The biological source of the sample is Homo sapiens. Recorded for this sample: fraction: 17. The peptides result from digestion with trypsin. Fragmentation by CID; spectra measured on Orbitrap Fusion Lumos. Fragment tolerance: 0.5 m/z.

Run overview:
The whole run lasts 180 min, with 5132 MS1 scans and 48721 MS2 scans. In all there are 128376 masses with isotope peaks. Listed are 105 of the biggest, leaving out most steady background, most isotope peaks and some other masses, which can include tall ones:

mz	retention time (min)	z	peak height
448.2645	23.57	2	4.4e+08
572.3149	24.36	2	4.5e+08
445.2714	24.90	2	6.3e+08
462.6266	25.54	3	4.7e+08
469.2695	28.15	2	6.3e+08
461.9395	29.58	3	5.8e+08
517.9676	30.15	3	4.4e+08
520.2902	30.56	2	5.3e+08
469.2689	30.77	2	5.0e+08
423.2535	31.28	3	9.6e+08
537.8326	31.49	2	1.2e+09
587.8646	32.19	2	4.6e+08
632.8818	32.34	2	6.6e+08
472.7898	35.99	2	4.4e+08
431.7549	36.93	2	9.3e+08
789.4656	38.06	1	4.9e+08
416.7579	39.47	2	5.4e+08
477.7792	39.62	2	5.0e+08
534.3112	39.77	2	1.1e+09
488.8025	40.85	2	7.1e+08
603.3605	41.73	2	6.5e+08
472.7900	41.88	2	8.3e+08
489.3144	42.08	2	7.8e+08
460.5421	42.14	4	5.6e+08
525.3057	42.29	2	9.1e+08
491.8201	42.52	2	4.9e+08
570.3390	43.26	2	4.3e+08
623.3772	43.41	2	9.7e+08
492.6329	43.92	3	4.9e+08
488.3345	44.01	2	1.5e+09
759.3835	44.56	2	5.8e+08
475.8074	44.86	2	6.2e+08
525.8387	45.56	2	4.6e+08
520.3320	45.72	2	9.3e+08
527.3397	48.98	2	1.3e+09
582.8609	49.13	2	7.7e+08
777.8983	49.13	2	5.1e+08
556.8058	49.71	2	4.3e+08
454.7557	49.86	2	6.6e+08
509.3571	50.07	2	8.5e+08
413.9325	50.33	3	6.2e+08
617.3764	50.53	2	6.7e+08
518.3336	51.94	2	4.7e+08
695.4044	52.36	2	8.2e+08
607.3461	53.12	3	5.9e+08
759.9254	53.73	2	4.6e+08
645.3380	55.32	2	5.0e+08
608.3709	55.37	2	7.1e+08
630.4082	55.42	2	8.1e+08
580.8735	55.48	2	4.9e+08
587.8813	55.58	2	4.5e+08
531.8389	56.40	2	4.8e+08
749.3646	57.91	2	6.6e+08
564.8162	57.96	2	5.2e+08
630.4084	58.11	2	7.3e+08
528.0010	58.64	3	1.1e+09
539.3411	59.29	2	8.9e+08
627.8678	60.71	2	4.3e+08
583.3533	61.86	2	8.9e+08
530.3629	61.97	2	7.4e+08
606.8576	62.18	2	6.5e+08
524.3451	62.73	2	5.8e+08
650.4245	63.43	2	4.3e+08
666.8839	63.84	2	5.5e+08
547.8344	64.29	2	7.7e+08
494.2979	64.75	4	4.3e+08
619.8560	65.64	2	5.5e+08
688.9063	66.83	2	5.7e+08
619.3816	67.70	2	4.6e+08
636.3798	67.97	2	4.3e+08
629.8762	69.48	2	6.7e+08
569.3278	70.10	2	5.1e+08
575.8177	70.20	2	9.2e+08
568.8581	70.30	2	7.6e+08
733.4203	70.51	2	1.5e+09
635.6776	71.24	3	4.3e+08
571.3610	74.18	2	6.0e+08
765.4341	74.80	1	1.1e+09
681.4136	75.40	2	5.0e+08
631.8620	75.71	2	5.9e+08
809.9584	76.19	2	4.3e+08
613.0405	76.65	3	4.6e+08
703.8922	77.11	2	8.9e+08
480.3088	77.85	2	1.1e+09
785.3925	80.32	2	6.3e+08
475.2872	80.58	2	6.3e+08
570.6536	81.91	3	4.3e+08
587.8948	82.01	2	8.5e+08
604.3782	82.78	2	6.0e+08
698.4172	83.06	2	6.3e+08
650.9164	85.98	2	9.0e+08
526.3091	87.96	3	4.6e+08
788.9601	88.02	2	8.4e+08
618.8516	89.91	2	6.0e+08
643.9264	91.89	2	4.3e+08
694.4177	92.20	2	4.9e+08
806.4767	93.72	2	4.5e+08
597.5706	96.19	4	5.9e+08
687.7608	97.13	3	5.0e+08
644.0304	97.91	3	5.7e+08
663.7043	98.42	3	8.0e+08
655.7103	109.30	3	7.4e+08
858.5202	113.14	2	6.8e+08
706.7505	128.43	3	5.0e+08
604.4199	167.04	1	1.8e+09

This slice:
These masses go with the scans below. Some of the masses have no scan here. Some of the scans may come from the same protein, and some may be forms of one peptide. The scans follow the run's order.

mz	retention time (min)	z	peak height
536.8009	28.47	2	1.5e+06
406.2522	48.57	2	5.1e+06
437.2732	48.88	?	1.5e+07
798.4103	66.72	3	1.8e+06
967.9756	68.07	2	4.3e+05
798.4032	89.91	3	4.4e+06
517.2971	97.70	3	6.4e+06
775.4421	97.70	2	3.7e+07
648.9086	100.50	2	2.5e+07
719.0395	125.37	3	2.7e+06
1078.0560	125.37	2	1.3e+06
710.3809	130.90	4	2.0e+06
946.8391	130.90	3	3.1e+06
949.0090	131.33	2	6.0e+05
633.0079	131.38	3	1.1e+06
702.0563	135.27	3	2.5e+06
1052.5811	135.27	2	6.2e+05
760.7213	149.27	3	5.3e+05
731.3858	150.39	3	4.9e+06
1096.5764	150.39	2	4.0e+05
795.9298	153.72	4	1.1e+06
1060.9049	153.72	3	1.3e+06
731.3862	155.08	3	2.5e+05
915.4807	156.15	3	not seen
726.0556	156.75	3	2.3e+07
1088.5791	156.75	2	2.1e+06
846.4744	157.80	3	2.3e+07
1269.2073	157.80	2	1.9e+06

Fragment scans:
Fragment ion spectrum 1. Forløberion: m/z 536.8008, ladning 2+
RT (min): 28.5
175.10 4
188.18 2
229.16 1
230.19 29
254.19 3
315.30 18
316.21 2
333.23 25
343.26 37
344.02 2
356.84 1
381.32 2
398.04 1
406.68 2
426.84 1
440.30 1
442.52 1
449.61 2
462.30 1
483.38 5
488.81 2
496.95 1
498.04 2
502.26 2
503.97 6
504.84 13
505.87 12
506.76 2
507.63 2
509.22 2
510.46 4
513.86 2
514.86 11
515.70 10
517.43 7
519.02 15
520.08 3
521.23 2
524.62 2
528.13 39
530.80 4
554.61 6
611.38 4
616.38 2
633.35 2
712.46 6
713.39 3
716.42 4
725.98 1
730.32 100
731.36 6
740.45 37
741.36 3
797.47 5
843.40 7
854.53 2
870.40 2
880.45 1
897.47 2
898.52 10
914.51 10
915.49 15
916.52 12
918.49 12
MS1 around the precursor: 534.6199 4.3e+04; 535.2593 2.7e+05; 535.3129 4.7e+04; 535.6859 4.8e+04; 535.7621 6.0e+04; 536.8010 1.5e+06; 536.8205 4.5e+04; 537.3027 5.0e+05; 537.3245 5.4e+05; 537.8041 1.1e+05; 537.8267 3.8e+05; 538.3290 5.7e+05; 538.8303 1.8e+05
Assigned peaks: 175.10: y(1), 315.30: a(1), 333.23: y(3), 343.26: b(1), 502.26: y(5)-NH3, 528.13: precursor-H2O^2, 611.38: b(4), 633.35: y(6), 730.32: y(7), 731.36: y(7) isotope, 740.45: b(5), 741.36: b(5) isotope, 797.47: b(6), 898.52: b(7)
Candidates:
- [TMT6plex]-LPNGEGTR | 0.99

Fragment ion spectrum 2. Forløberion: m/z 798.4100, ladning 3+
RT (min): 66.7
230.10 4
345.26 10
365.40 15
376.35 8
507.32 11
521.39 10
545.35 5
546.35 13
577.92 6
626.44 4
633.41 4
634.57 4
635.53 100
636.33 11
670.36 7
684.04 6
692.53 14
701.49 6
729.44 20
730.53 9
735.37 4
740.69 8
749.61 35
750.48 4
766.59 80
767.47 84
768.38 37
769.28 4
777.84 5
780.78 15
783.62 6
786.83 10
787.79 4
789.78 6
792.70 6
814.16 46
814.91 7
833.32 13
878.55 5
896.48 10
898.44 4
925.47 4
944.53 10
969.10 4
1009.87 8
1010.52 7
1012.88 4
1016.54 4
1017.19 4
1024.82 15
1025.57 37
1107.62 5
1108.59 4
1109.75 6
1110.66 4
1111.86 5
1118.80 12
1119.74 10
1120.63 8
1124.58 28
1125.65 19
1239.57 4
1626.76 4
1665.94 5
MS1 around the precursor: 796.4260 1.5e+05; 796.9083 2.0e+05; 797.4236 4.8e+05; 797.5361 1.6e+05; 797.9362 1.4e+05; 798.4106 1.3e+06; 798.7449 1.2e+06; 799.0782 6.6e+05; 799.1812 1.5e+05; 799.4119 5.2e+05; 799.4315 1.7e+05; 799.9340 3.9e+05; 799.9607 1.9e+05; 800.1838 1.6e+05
Assigned peaks: 345.26: b(1), 365.40: b(4)^2, 376.35: y(1), 507.32: y(2), 521.39: b(7)^2, 577.92: b(8)^2, 626.44: b(9)-H2O^2, 635.53: b(9)^2, 670.36: y(3), 692.53: b(10)^2, 701.49: a(4), 729.44: b(4), 730.53: b(4) isotope, 740.69: b(11)-H2O^2 or y(10)^2, 749.61: b(11)^2, 767.47: y(4), 768.38: y(4) isotope, 814.16: b(12)^2, 833.32: y(12)^2, 878.55: y(5)-H2O, 896.48: y(5), 1009.87: b(15)^2, 1010.52: y(6), 1024.82: y(15)^2, 1107.62: y(7)-NH3, 1108.59: y(7)-NH3 isotope, 1124.58: y(7), 1125.65: y(7) isotope, 1239.57: y(8), 1626.76: b(12)
Candidates:
- [TMT6plex]-DLRDPSQIDNNEPYMK[TMT6plex] | 0.99

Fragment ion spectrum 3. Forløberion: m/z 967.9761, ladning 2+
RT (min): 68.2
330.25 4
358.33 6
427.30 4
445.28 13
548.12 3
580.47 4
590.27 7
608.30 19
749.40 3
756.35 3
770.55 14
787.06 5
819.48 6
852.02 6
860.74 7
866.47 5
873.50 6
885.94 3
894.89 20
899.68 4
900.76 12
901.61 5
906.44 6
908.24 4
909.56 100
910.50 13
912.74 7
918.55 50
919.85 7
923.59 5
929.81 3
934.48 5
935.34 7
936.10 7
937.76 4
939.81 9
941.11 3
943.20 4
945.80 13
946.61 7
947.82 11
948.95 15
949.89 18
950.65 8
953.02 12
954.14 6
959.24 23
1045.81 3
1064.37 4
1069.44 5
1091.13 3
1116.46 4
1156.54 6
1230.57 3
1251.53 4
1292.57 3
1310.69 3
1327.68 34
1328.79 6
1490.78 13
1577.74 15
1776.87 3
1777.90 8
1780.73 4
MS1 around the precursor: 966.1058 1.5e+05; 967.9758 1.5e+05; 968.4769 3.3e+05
Assigned peaks: 330.25: a(1), 358.33: b(1), 427.30: b(2)-H2O, 445.28: b(2), 580.47: a(3), 590.27: b(3)-H2O, 608.30: b(3), 770.55: b(11)^2, 819.48: b(5), 866.47: y(7), 906.44: b(6), 909.56: b(13)^2, 959.24: precursor-H2O^2, 1069.44: b(7), 1116.46: y(9), 1156.54: b(8), 1230.57: y(10), 1310.69: y(11)-NH3, 1327.68: y(11), 1328.79: y(11) isotope, 1490.78: y(12), 1577.74: y(13)
Candidates:
- [TMT6plex]-QSYPNSYSLNRYDV | 0.99

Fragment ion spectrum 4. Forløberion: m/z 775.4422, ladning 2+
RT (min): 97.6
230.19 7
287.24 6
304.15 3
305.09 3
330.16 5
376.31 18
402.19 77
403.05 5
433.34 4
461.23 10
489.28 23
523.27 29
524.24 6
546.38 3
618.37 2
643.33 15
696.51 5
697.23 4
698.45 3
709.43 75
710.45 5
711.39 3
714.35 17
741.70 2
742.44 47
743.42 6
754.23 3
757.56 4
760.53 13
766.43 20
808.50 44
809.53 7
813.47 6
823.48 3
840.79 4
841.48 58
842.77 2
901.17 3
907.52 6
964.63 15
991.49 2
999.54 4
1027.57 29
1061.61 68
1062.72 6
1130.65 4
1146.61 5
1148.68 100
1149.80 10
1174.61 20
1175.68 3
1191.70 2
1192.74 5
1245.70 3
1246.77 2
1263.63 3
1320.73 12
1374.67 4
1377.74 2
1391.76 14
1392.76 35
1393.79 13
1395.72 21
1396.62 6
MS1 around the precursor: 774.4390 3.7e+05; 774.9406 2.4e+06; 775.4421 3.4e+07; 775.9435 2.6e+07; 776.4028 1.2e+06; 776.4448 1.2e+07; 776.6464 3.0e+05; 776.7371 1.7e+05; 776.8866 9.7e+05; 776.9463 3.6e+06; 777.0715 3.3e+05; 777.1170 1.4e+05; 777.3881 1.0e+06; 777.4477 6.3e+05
Assigned peaks: 287.24: b(1), 376.31: y(1), 402.19: b(2), 403.05: b(2) isotope, 461.23: a(3), 489.28: b(3), 523.27: y(2), 524.24: y(2) isotope, 643.33: b(5), 709.43: y(3), 710.45: y(3) isotope, 714.35: a(6), 742.44: b(6), 743.42: b(6) isotope, 766.43: precursor-H2O^2, 808.50: y(4), 809.53: y(4) isotope, 813.47: a(7), 823.48: b(7)-H2O, 841.48: b(7), 907.52: y(5), 964.63: y(6), 999.54: a(8), 1027.57: b(8), 1061.61: y(7), 1062.72: y(7) isotope, 1130.65: y(8)-H2O, 1146.61: a(9), 1148.68: y(8), 1149.80: y(8) isotope, 1174.61: b(9), 1175.68: b(9) isotope, 1245.70: y(9)-H2O, 1263.63: y(9)
Candidates:
- [TMT6plex]-GDSPGVVWFK[TMT6plex] | 0.99

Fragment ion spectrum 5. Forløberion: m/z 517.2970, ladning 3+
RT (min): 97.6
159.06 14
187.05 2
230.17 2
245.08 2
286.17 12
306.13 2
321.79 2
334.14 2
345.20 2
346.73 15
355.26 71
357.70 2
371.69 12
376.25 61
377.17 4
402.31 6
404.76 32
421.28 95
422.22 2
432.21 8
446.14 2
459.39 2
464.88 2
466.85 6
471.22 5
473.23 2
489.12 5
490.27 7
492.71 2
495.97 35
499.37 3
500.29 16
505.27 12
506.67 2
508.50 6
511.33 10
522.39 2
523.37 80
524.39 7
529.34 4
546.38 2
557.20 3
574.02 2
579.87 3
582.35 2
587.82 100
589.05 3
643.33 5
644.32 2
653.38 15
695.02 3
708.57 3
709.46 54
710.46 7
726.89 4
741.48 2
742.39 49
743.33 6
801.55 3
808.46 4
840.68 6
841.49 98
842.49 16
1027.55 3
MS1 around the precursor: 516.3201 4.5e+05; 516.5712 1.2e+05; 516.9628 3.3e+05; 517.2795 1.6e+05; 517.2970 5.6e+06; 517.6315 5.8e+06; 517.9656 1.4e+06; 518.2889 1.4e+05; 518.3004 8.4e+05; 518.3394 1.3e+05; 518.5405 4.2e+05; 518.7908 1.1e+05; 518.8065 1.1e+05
The same neutral mass as scan 4, at another charge and at about the same time. Shared peaks include scan 4's b(5), b(6), b(7), b(8), y(1), y(2), y(3) and y(4).
Assigned peaks: 159.06: immonium W, 355.26: y(3)^2, 371.69: b(6)^2, 376.25: y(1), 377.17: y(1) isotope, 402.31: b(2), 404.76: y(4)^2, 421.28: b(7)^2, 471.22: b(3)-H2O, 505.27: b(8)-H2O^2 or y(2)-H2O, 511.33: precursor-H2O^3, 523.37: y(2), 524.39: y(2) isotope, 587.82: b(9)^2, 643.33: b(5), 644.32: b(5) isotope, 709.46: y(3), 710.46: y(3) isotope, 742.39: b(6), 743.33: b(6) isotope, 808.46: y(4), 841.49: b(7), 842.49: b(7) isotope, 1027.55: b(8)
Candidates:
- [TMT6plex]-GDSPGVVWFK[TMT6plex] | 0.99

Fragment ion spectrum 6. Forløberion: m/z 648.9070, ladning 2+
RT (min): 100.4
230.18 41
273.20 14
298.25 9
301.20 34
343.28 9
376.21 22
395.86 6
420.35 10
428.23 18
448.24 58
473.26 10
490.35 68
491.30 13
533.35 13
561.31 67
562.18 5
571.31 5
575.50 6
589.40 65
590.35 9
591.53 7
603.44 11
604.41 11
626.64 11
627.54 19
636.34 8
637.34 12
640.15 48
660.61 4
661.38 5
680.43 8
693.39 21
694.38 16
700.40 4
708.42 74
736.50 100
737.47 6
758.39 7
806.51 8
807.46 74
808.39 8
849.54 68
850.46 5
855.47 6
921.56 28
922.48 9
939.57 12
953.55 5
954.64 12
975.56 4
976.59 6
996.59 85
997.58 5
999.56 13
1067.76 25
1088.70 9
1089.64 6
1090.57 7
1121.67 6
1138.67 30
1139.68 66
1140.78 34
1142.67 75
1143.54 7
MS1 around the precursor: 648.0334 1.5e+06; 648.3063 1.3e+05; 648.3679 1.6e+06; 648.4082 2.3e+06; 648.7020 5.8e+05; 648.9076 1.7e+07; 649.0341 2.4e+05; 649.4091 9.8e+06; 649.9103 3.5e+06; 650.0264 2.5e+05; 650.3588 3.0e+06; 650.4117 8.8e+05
Assigned peaks: 273.20: a(1), 301.20: b(1), 376.21: y(1), 420.35: a(2), 448.24: b(2), 473.26: y(2)-NH3, 490.35: y(2), 491.30: y(2) isotope, 533.35: a(3), 561.31: b(3), 562.18: b(3) isotope, 571.31: y(3)-H2O, 589.40: y(3), 590.35: y(3) isotope, 640.15: precursor-H2O^2, 680.43: a(4), 708.42: b(4), 736.50: y(4), 737.47: y(4) isotope, 807.46: b(5), 808.39: b(5) isotope, 849.54: y(5), 850.46: y(5) isotope, 921.56: b(6), 922.48: b(6) isotope, 996.59: y(6), 997.58: y(6) isotope
Candidates:
- [TMT6plex]-AFLFVNK[TMT6plex] | 0.99

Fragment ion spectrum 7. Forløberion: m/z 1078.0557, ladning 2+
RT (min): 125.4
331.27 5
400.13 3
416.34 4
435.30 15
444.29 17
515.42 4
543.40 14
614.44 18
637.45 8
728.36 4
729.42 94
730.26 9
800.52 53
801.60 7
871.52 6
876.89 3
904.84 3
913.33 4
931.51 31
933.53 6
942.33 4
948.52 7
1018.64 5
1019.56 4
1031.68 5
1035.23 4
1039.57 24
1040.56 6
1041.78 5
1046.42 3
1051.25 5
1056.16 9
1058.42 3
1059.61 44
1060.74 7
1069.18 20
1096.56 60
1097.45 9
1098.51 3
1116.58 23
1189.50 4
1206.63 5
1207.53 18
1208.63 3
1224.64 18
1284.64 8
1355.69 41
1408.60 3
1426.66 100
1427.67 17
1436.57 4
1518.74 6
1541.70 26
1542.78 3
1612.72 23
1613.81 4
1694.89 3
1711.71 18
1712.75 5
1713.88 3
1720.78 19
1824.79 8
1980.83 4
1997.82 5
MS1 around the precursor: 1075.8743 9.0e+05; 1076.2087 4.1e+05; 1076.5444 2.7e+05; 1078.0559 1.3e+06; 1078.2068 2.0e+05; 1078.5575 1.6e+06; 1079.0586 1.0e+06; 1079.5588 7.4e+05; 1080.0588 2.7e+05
Assigned peaks: 331.27: b(1), 416.34: a(2), 435.30: y(3), 444.29: b(2), 515.42: a(3), 543.40: b(3), 614.44: b(4), 637.45: y(5), 729.42: b(5), 730.26: b(5) isotope, 800.52: b(6) or y(6), 871.52: y(7), 931.51: b(7), 942.33: y(8), 1031.68: a(8), 1039.57: y(9), 1040.56: y(9) isotope, 1059.61: b(8), 1060.74: b(8) isotope, 1069.18: precursor-H2O^2, 1096.56: y(10), 1097.45: y(10) isotope, 1116.58: b(9), 1206.63: y(11)-H2O, 1207.53: y(11)-NH3, 1208.63: y(11)-NH3 isotope, 1224.64: y(11), 1284.64: b(11), 1355.69: y(12), 1408.60: y(13)-H2O, 1426.66: y(13), 1427.67: y(13) isotope, 1518.74: b(13), 1541.70: y(14), 1542.78: y(14) isotope, 1612.72: y(15), 1613.81: y(15) isotope, 1694.89: y(16)-NH3, 1711.71: y(16), 1712.75: y(16) isotope, 1720.78: b(15), 1824.79: y(17)
Candidates:
- [TMT6plex]-TIVADAMQGPAAYSDLFR | 0.99

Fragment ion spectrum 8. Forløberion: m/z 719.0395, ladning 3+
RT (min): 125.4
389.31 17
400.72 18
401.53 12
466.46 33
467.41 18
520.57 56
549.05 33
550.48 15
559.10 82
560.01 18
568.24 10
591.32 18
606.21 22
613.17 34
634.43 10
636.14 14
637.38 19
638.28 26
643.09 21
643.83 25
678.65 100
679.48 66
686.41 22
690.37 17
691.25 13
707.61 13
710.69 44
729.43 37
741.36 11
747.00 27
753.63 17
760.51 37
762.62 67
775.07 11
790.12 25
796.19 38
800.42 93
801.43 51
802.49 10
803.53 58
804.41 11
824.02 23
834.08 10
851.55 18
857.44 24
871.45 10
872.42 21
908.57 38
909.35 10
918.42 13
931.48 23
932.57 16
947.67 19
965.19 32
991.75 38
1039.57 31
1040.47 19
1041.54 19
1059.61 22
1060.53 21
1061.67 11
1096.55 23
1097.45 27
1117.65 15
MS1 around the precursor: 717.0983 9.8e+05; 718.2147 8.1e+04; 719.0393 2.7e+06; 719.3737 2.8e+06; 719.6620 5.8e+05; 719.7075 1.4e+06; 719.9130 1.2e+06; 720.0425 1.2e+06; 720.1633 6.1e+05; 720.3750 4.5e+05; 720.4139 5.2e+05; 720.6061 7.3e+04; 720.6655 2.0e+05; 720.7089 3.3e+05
Same neutral mass as scan 7, at another charge and at about the same time. Recurring here: scan 7's b(5), b(7), b(8), y(5), y(7), y(9) and y(10).
Assigned peaks: 400.72: y(6)^2 or b(6)^2, 520.57: y(9)^2, 549.05: y(10)^2, 559.10: b(9)^2, 613.17: y(11)^2, 637.38: y(5), 643.09: b(11)^2, 678.65: b(12)^2 or y(12)^2, 729.43: b(5), 800.42: y(6), 801.43: y(6) isotope, 803.53: b(14)^2, 871.45: y(7), 908.57: b(16)-H2O^2, 931.48: b(7), 932.57: b(7) isotope, 1039.57: y(9), 1040.47: y(9) isotope, 1059.61: b(8), 1096.55: y(10)
Candidates:
- [TMT6plex]-TIVADAMQGPAAYSDLFR | 0.99

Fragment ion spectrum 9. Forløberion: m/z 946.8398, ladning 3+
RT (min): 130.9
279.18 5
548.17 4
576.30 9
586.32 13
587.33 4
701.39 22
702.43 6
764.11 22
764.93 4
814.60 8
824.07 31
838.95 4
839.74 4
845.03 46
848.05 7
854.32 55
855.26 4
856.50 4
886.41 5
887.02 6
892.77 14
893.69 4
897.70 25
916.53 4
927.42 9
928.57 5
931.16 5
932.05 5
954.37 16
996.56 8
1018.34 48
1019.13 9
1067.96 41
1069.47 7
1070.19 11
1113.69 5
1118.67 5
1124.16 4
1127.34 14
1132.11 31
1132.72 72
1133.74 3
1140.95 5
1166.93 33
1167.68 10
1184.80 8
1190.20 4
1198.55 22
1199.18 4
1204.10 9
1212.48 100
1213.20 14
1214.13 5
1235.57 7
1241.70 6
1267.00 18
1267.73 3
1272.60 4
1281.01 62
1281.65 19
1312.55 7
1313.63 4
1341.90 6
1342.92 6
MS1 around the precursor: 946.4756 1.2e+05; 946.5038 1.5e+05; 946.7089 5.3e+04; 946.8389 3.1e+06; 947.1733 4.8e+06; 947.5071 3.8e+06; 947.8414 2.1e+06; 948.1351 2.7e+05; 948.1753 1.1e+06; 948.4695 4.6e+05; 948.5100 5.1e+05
Assigned peaks: 279.18: y(2), 576.30: y(4), 586.32: b(3), 587.33: b(3) isotope, 701.39: b(4), 702.43: b(4) isotope, 764.11: b(12)^2, 814.60: b(5), 848.05: b(14)^2, 854.32: b(21)^3, 897.70: b(15)^2, 927.42: b(6), 928.57: b(6) isotope, 954.37: b(16)^2, 996.56: b(7)-H2O, 1018.34: b(17)^2, 1067.96: b(18)^2, 1069.47: y(19)^2, 1113.69: b(8), 1127.34: y(20)^2, 1132.11: b(19)^2, 1167.68: b(9)-NH3, 1198.55: y(10)-NH3, 1212.48: b(20)^2, 1281.01: b(21)^2, 1312.55: y(11), 1313.63: y(11) isotope
Candidates:
- [TMT6plex]-QIDDILSVASVRPAVLQVEC[Carbamidomethyl]HPY | 0.99

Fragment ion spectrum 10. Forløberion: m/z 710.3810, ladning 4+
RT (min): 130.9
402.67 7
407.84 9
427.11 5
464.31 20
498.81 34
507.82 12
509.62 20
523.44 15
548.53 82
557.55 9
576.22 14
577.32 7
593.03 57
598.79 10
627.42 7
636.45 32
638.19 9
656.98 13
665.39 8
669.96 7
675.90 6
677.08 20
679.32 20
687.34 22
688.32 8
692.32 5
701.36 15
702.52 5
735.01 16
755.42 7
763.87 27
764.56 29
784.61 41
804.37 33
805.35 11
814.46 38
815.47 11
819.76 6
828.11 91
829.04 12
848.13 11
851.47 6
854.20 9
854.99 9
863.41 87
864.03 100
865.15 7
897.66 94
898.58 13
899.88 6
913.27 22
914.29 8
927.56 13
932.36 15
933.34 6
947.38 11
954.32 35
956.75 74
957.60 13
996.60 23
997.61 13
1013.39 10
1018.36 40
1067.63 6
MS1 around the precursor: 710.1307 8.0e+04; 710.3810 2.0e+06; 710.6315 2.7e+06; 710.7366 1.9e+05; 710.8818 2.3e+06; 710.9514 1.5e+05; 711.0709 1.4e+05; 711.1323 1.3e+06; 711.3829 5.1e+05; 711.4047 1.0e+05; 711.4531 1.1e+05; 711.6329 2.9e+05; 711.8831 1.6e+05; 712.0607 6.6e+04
Same neutral mass as scan 9, at another charge and at about the same time. The peaks in common include scan 9's b(6), b(12)^2, b(14)^2, b(15)^2, b(16)^2, b(17)^2, b(18)^2 and y(4).
Assigned peaks: 402.67: y(6)^2, 523.44: y(8)^2 or y(13)^3, 576.22: y(4), 577.32: y(4) isotope, 638.19: y(17)^3, 656.98: y(11)^2, 675.90: y(18)^3, 677.08: b(11)-H2O^2, 687.34: y(5)-H2O, 688.32: y(5)-H2O isotope, 701.36: b(4), 702.52: b(4) isotope, 735.01: y(12)^2, 763.87: b(12)^2, 784.61: y(13)^2, 804.37: y(6), 805.35: y(6) isotope, 814.46: b(5), 815.47: b(5) isotope, 828.11: y(14)^2, 848.13: b(14)^2, 863.41: y(15)^2, 897.66: b(15)^2, 913.27: y(16)^2, 927.56: b(6), 932.36: y(7), 933.34: y(7) isotope, 954.32: b(16)^2, 956.75: y(17)^2, 996.60: b(7)-H2O, 997.61: b(7)-H2O isotope, 1013.39: y(18)^2, 1018.36: b(17)^2, 1067.63: b(18)^2
Candidates:
- [TMT6plex]-QIDDILSVASVRPAVLQVEC[Carbamidomethyl]HPY | 0.99

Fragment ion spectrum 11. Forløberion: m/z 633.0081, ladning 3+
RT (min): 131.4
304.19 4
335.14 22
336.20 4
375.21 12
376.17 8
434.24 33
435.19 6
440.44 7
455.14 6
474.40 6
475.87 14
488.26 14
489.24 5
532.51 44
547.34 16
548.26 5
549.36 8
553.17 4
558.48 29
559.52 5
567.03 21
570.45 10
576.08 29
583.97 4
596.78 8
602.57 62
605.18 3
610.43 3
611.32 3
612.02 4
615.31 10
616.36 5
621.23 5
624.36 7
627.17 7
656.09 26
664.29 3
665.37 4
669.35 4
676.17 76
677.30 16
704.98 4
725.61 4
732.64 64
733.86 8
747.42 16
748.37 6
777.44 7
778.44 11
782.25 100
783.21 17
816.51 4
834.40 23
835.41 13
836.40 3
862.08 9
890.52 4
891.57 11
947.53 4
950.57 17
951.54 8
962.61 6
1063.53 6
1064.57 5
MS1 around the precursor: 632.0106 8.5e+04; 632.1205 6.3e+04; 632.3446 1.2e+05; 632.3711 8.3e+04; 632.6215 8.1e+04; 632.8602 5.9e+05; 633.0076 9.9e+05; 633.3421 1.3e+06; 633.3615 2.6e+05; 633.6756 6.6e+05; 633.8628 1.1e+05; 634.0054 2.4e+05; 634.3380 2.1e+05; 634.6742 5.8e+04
Assigned peaks: 335.14: y(2), 434.24: y(3), 435.19: y(3) isotope, 474.40: y(8)^2, 475.87: b(6)^2, 532.51: b(7)^2, 547.34: y(4), 548.26: y(4) isotope, 549.36: y(10)-H2O^2, 558.48: y(10)^2, 567.03: b(8)-H2O^2, 576.08: b(8)^2, 602.57: b(9)-H2O^2, 611.32: b(9)^2, 615.31: y(11)^2, 669.35: b(3), 676.17: b(10)^2 or y(5), 732.64: b(11)^2, 747.42: y(6), 748.37: y(6) isotope, 782.25: b(12)^2, 834.40: y(7), 835.41: y(7) isotope, 862.08: b(13)^2, 947.53: y(8), 950.57: b(6), 951.54: b(6) isotope, 1063.53: b(7), 1064.57: b(7) isotope
Candidates:
- [TMT6plex]-FYELPALSAEIVC[Carbamidomethyl]R | 0.99

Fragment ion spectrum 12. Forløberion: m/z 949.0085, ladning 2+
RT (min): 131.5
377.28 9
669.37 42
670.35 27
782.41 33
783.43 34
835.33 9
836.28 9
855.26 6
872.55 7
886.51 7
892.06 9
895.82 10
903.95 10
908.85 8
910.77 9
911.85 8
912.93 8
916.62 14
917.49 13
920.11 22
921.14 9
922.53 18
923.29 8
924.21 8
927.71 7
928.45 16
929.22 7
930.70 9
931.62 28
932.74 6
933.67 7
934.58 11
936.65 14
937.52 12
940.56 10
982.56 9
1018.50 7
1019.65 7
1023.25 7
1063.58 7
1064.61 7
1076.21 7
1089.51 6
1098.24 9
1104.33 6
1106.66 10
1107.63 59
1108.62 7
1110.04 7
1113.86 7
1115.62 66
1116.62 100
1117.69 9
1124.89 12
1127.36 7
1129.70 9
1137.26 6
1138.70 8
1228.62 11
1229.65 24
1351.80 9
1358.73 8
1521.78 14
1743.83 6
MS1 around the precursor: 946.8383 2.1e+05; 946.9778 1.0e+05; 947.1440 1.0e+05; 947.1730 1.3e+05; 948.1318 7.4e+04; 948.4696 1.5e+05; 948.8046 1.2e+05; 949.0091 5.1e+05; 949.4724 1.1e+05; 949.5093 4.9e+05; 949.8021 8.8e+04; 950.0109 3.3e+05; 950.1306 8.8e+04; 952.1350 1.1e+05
Assigned peaks: 377.28: b(1), 669.37: b(3), 782.41: b(4), 922.53: a(6), 1018.50: y(9), 1063.58: b(7), 1115.62: y(10), 1228.62: y(11)
Candidates:
- [TMT6plex]-FYELPALSAEIVC[Carbamidomethyl]R | 0.90

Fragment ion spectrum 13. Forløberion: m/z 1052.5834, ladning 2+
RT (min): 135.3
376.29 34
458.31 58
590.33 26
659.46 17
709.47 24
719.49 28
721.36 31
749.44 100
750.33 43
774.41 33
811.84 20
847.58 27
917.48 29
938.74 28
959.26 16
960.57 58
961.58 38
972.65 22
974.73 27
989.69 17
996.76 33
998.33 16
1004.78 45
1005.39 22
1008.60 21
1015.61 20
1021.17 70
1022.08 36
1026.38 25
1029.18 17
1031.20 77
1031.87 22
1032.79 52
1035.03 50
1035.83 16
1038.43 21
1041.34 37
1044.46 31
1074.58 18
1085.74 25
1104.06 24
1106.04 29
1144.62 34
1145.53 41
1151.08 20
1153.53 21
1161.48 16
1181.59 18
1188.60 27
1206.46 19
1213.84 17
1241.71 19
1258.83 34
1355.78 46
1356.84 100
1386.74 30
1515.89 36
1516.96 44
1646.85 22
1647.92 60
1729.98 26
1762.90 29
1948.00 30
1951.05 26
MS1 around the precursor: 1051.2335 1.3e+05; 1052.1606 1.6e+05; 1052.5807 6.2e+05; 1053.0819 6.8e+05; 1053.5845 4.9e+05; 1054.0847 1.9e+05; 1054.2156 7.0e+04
Assigned peaks: 376.29: y(1), 458.31: b(2), 590.33: y(3), 719.49: y(4), 721.36: a(4), 749.44: b(4), 750.33: b(4) isotope, 847.58: y(5), 917.48: b(6), 960.57: y(6), 961.58: y(6) isotope, 1144.62: b(8), 1241.71: y(9)-NH3, 1258.83: y(9), 1355.78: y(10), 1515.89: y(11), 1646.85: y(12)
Candidates:
- [TMT6plex]-IDMC[Carbamidomethyl]PANILQETLK[TMT6plex] | 0.99

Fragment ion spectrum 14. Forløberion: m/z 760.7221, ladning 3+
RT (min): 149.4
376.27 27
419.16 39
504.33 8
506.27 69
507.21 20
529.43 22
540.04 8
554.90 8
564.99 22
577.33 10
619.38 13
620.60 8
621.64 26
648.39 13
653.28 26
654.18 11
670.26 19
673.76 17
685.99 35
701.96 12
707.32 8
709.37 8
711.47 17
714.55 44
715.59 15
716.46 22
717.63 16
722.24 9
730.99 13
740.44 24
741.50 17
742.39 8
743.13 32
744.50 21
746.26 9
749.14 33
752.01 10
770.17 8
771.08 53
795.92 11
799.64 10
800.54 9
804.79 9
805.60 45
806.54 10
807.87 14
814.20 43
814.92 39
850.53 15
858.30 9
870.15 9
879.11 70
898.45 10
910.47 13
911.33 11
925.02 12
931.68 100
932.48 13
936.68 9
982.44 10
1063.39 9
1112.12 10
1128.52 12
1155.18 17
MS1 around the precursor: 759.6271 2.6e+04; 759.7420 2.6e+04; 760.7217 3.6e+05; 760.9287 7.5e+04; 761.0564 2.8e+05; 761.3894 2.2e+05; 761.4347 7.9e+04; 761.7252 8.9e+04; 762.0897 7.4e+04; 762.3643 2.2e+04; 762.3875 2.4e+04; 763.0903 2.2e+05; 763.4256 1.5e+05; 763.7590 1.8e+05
Assigned peaks: 419.16: y(3), 506.27: y(4), 507.21: y(4) isotope, 621.64: b(9)^2, 653.28: y(5), 654.18: y(5) isotope, 685.99: b(10)^2, 714.55: b(11)^2, 740.44: y(6), 771.08: b(12)^2, 805.60: b(13)-H2O^2, 814.20: b(13)^2, 879.11: b(14)-H2O^2, 910.47: y(8), 931.68: b(15)^2, 1128.52: b(8)
Candidates:
- [TMT6plex]-QPEDTWAALEGLSFSPFR | 0.90

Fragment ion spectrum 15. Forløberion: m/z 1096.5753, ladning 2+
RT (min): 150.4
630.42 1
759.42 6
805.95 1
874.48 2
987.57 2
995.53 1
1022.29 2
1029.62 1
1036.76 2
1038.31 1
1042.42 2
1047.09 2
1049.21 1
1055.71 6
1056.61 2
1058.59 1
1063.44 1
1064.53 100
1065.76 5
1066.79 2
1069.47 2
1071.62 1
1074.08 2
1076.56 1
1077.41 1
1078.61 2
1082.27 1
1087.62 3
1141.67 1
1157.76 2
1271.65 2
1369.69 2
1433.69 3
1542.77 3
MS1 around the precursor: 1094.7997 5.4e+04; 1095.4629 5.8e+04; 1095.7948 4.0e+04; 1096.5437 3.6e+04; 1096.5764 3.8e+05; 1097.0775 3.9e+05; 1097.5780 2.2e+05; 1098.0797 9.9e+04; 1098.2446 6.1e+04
Assigned peaks: 630.42: y(5), 759.42: y(6), 874.48: y(7), 987.57: y(8), 1064.53: a(9), 1087.62: precursor-H2O^2, 1271.65: y(11), 1433.69: b(12), 1542.77: y(14)
Candidates:
- [TMT6plex]-SM[Oxidation]GEGTINGLLDELLQTR | 0.90

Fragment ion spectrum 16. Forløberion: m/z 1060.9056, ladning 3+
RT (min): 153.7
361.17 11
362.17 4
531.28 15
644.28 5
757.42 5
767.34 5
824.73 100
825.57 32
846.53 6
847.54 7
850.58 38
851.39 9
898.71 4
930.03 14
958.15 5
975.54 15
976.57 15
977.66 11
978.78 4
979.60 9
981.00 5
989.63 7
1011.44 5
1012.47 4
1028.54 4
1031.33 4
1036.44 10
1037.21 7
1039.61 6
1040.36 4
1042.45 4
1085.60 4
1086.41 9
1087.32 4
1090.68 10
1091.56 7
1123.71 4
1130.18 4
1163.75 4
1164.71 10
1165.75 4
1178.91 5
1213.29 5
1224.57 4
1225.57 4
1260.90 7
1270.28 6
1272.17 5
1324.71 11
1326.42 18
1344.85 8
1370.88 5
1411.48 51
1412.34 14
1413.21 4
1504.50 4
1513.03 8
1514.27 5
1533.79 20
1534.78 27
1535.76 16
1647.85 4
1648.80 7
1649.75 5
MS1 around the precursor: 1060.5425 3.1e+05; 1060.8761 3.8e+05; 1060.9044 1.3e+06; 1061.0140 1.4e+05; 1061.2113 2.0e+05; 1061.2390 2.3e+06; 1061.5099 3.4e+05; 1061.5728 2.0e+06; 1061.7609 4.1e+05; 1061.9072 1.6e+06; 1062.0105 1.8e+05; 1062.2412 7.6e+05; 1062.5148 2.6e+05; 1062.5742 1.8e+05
Assigned peaks: 361.17: y(3), 362.17: y(3) isotope, 531.28: b(3), 757.42: b(5), 824.73: b(11)^2 or y(14)^2, 930.03: b(13)^2, 1011.44: y(8), 1012.47: y(8) isotope, 1036.44: b(15)^2, 1085.60: b(16)^2, 1130.18: y(18)-H2O^2, 1178.91: b(17)^2, 1224.57: y(10), 1225.57: y(10) isotope, 1533.79: y(13), 1647.85: b(11), 1648.80: y(14), 1649.75: y(14) isotope
Candidates:
- [TMT6plex]-EGDLLFTVAK[TMT6plex]DPIVNVWYSVN[Deamidated]GER | 0.90

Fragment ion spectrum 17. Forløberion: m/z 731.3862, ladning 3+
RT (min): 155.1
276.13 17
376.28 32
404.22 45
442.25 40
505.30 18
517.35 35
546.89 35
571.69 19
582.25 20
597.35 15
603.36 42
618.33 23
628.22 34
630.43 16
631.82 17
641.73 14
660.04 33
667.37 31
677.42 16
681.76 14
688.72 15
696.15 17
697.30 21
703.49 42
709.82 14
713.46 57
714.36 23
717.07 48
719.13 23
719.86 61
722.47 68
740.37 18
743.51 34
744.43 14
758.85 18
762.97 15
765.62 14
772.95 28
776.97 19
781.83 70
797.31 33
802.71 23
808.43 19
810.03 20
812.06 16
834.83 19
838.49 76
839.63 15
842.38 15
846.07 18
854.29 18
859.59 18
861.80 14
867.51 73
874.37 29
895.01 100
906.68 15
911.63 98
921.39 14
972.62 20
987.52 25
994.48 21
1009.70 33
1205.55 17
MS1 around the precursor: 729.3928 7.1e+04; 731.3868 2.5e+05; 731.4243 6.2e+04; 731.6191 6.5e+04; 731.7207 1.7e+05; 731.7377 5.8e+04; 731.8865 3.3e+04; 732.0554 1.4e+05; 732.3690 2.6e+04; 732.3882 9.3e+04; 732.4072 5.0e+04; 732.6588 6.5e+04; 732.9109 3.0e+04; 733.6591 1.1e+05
Same neutral mass as scan 15, in a different charge state, but 5 min later. Shared peaks include scan 15's y(5), y(7) and y(8).
Assigned peaks: 276.13: y(2), 404.22: y(3), 517.35: y(4), 546.89: b(9)^2, 603.36: b(10)^2, 630.43: y(5), 660.04: b(11)^2, 743.51: y(13)^2, 772.95: b(13)-H2O^2, 781.83: b(13)^2, 808.43: b(6), 838.49: b(14)^2, 874.37: y(7), 895.01: b(15)^2, 921.39: b(7), 987.52: y(8), 1009.70: b(17)^2, 1205.55: b(10)
Candidates:
- [TMT6plex]-SM[Oxidation]GEGTINGLLDELLQTR | 0.90

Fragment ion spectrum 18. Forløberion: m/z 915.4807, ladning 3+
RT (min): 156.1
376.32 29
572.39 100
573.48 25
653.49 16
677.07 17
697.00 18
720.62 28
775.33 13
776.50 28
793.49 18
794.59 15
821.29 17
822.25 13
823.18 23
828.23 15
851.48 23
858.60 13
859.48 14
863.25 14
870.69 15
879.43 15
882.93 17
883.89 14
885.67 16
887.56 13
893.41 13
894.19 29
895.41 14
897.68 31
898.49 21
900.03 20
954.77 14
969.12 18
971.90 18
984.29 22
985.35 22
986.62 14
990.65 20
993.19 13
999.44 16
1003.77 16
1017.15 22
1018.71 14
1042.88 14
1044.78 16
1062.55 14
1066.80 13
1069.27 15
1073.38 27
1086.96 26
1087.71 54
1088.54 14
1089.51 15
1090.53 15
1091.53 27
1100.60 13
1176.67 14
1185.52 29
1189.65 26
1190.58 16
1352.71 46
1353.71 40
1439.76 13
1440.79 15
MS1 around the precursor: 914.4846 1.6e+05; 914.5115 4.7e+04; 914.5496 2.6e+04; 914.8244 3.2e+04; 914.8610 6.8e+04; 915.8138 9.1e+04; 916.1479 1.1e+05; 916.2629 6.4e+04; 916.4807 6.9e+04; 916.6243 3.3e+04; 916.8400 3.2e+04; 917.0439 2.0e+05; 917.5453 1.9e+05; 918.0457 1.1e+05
Assigned peaks: 376.32: y(1), 572.39: y(3) or b(3), 653.49: y(10)^2, 697.00: y(11)^2, 720.62: b(10)^2, 776.50: y(5), 828.23: y(13)^2, 1086.96: y(17)^2 or b(17)^2, 1090.53: b(7), 1189.65: b(8), 1352.71: b(9), 1353.71: b(9) isotope, 1439.76: b(10)
Candidates:
- [TMT6plex]-TIQELFEVYSPMDDAGFPVK[TMT6plex] | 0.90

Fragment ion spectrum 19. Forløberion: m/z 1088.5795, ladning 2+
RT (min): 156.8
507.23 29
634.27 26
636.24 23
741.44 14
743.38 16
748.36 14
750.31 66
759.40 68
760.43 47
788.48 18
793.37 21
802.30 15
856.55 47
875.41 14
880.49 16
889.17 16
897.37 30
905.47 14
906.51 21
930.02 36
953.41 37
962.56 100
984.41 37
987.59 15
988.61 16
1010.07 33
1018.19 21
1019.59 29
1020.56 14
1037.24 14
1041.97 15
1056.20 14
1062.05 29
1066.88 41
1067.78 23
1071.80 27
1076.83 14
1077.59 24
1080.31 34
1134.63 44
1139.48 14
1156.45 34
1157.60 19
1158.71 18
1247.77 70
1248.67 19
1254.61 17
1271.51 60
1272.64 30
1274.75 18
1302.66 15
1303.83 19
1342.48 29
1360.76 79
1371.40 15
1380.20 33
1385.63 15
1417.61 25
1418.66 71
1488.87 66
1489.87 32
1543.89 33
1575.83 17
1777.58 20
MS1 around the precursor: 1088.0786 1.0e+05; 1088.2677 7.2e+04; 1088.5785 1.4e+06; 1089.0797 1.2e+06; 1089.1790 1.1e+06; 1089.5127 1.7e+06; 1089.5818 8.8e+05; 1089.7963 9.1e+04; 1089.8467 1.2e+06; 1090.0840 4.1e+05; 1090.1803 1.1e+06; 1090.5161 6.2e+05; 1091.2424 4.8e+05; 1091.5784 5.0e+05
Against scan 15, the neutral mass is about 15.99 Da lighter. The peaks in common include that scan's y(6), y(8) and y(11). Moved by the same mass: scan 15's b(12) to 1417.61.
Assigned peaks: 634.27: b(4), 741.44: y(6)-H2O, 743.38: y(13)^2, 759.40: y(6), 905.47: b(7), 987.59: y(8), 1019.59: b(8), 1020.56: b(8) isotope, 1254.61: y(11)-NH3, 1271.51: y(11), 1272.64: y(11) isotope, 1274.75: a(11), 1302.66: b(11), 1417.61: b(12)
Candidates:
- [TMT6plex]-SMGEGTINGLLDELLQTR | 0.99

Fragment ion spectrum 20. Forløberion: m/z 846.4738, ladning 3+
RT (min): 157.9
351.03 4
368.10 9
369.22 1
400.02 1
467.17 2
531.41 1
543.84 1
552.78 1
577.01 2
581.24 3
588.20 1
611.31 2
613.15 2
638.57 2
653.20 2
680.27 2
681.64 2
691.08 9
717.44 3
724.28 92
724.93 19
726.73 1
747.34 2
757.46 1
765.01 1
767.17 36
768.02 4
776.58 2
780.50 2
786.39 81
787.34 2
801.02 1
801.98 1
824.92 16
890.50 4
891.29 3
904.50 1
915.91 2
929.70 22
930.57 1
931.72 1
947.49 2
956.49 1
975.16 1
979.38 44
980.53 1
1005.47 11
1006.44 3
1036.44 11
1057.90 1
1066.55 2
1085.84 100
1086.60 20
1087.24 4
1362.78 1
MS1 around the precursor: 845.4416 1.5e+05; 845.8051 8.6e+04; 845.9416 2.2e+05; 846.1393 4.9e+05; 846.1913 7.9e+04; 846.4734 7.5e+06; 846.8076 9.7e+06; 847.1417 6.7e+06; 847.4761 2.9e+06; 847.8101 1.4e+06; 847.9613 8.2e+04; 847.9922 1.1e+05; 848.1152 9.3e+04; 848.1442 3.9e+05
Against scan 16, the neutral mass is about 643.30 Da lighter. The peaks in common include that scan's b(13)^2, b(15)^2 and b(16)^2. Shifted by that mass: scan 16's y(8) to 368.10 (y(2) here), y(10) to 581.24 (y(4) here), y(13) to 890.50 (y(7) here).
Assigned peaks: 368.10: y(2), 369.22: y(2) isotope, 581.24: y(4), 680.27: y(5), 717.44: y(10)^2, 767.17: b(10)^2 or y(11)^2, 824.92: b(11)^2, 890.50: y(7), 929.70: b(13)^2, 979.38: b(14)^2, 1005.47: y(8) or b(7), 1036.44: b(15)^2, 1085.84: b(16)^2
Candidates:
- [TMT6plex]-EGDLLFTVAK[TMT6plex]DPIVNVWY | 0.99

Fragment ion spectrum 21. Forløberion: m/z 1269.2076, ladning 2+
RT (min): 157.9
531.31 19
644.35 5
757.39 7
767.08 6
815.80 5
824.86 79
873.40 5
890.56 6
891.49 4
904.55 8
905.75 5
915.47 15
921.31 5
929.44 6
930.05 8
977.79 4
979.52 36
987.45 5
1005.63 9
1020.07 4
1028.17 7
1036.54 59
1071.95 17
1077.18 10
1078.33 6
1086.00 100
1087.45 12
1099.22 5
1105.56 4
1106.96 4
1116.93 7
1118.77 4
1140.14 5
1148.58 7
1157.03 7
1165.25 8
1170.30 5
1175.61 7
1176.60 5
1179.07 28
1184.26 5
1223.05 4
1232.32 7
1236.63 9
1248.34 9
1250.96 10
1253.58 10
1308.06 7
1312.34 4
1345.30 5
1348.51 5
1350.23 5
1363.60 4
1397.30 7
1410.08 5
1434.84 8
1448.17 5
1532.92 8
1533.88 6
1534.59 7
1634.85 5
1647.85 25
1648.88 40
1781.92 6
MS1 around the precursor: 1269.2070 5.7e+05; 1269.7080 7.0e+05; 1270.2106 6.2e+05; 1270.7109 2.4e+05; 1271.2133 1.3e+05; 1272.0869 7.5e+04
Same neutral mass as scan 20, at another charge and at about the same time. Shared peaks include scan 20's b(11)^2, b(14)^2, b(15)^2, b(16)^2 and y(7).
Assigned peaks: 531.31: b(3), 644.35: b(4), 757.39: b(5), 824.86: b(11)^2, 890.56: y(7), 891.49: y(7) isotope, 904.55: b(6), 905.75: b(6) isotope, 979.52: b(14)^2, 1005.63: b(7) or y(8), 1036.54: b(15)^2, 1086.00: b(16)^2, 1175.61: b(9), 1176.60: b(9) isotope, 1532.92: y(11) or b(10), 1647.85: b(11)
Candidates:
- [TMT6plex]-EGDLLFTVAK[TMT6plex]DPIVNVWY | 0.99

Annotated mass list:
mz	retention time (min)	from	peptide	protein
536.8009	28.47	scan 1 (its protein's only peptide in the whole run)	[TMT6plex]-LPNGEGTR	NFRKB (rests on one peptide)
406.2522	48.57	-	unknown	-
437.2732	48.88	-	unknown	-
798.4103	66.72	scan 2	[TMT6plex]-DLRDPSQIDNNEPYMK[TMT6plex]	EIF3I
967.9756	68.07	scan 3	[TMT6plex]-QSYPNSYSLNRYDV	SLC35E1
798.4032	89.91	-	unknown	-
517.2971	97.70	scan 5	[TMT6plex]-GDSPGVVWFK[TMT6plex]	CASP1
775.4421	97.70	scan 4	[TMT6plex]-GDSPGVVWFK[TMT6plex]	CASP1
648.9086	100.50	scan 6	[TMT6plex]-AFLFVNK[TMT6plex]	SPART
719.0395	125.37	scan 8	[TMT6plex]-TIVADAMQGPAAYSDLFR	RNF213
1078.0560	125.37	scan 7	[TMT6plex]-TIVADAMQGPAAYSDLFR	RNF213
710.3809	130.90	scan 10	[TMT6plex]-QIDDILSVASVRPAVLQVEC[Carbamidomethyl]HPY	AKR1A1
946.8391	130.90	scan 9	[TMT6plex]-QIDDILSVASVRPAVLQVEC[Carbamidomethyl]HPY	AKR1A1
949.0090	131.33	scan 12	[TMT6plex]-FYELPALSAEIVC[Carbamidomethyl]R	RNF213
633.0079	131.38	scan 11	[TMT6plex]-FYELPALSAEIVC[Carbamidomethyl]R	RNF213
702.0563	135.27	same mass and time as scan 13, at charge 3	[TMT6plex]-IDMC[Carbamidomethyl]PANILQETLK[TMT6plex]	GTPBP1
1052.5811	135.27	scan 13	[TMT6plex]-IDMC[Carbamidomethyl]PANILQETLK[TMT6plex]	GTPBP1
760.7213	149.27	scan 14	[TMT6plex]-QPEDTWAALEGLSFSPFR	RNF213
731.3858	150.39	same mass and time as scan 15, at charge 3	[TMT6plex]-SM[Oxidation]GEGTINGLLDELLQTR	CASP1 (or a close relative)
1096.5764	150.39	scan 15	[TMT6plex]-SM[Oxidation]GEGTINGLLDELLQTR	CASP1 (or a close relative)
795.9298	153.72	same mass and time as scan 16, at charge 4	[TMT6plex]-EGDLLFTVAK[TMT6plex]DPIVNVWYSVN[Deamidated]GER	EIF3I
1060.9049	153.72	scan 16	[TMT6plex]-EGDLLFTVAK[TMT6plex]DPIVNVWYSVN[Deamidated]GER	EIF3I
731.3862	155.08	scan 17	[TMT6plex]-SM[Oxidation]GEGTINGLLDELLQTR	CASP1 (or a close relative)
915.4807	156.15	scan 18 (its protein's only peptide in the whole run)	[TMT6plex]-TIQELFEVYSPMDDAGFPVK[TMT6plex]	EP400 (rests on one peptide)
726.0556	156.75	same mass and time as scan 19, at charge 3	[TMT6plex]-SMGEGTINGLLDELLQTR	CASP1 (or a close relative)
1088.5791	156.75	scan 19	[TMT6plex]-SMGEGTINGLLDELLQTR	CASP1 (or a close relative)
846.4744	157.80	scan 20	[TMT6plex]-EGDLLFTVAK[TMT6plex]DPIVNVWY	EIF3I
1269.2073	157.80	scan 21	[TMT6plex]-EGDLLFTVAK[TMT6plex]DPIVNVWY	EIF3I

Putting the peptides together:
- Scans 2, 16, 20 and 21: 3 peptides of Eukaryotic translation initiation factor 3 subunit I (EIF3I, Q13347). These scans cover residues 21-44 and 126-141 of its 325 residues.
- Scans 4, 5, 15, 17 and 19: 2 peptides of Caspase-1 (CASP1, P29466). These scans cover residues 16-33 and 287-296 of its 404 residues. 1 of the peptides could also come from a close relative.
- Scans 7, 8, 11, 12 and 14: 3 peptides of E3 ubiquitin-protein ligase RNF213 (RNF213, Q63HN8). These scans cover residues 714-731, 864-877 and 2780-2797 of its 5207 residues.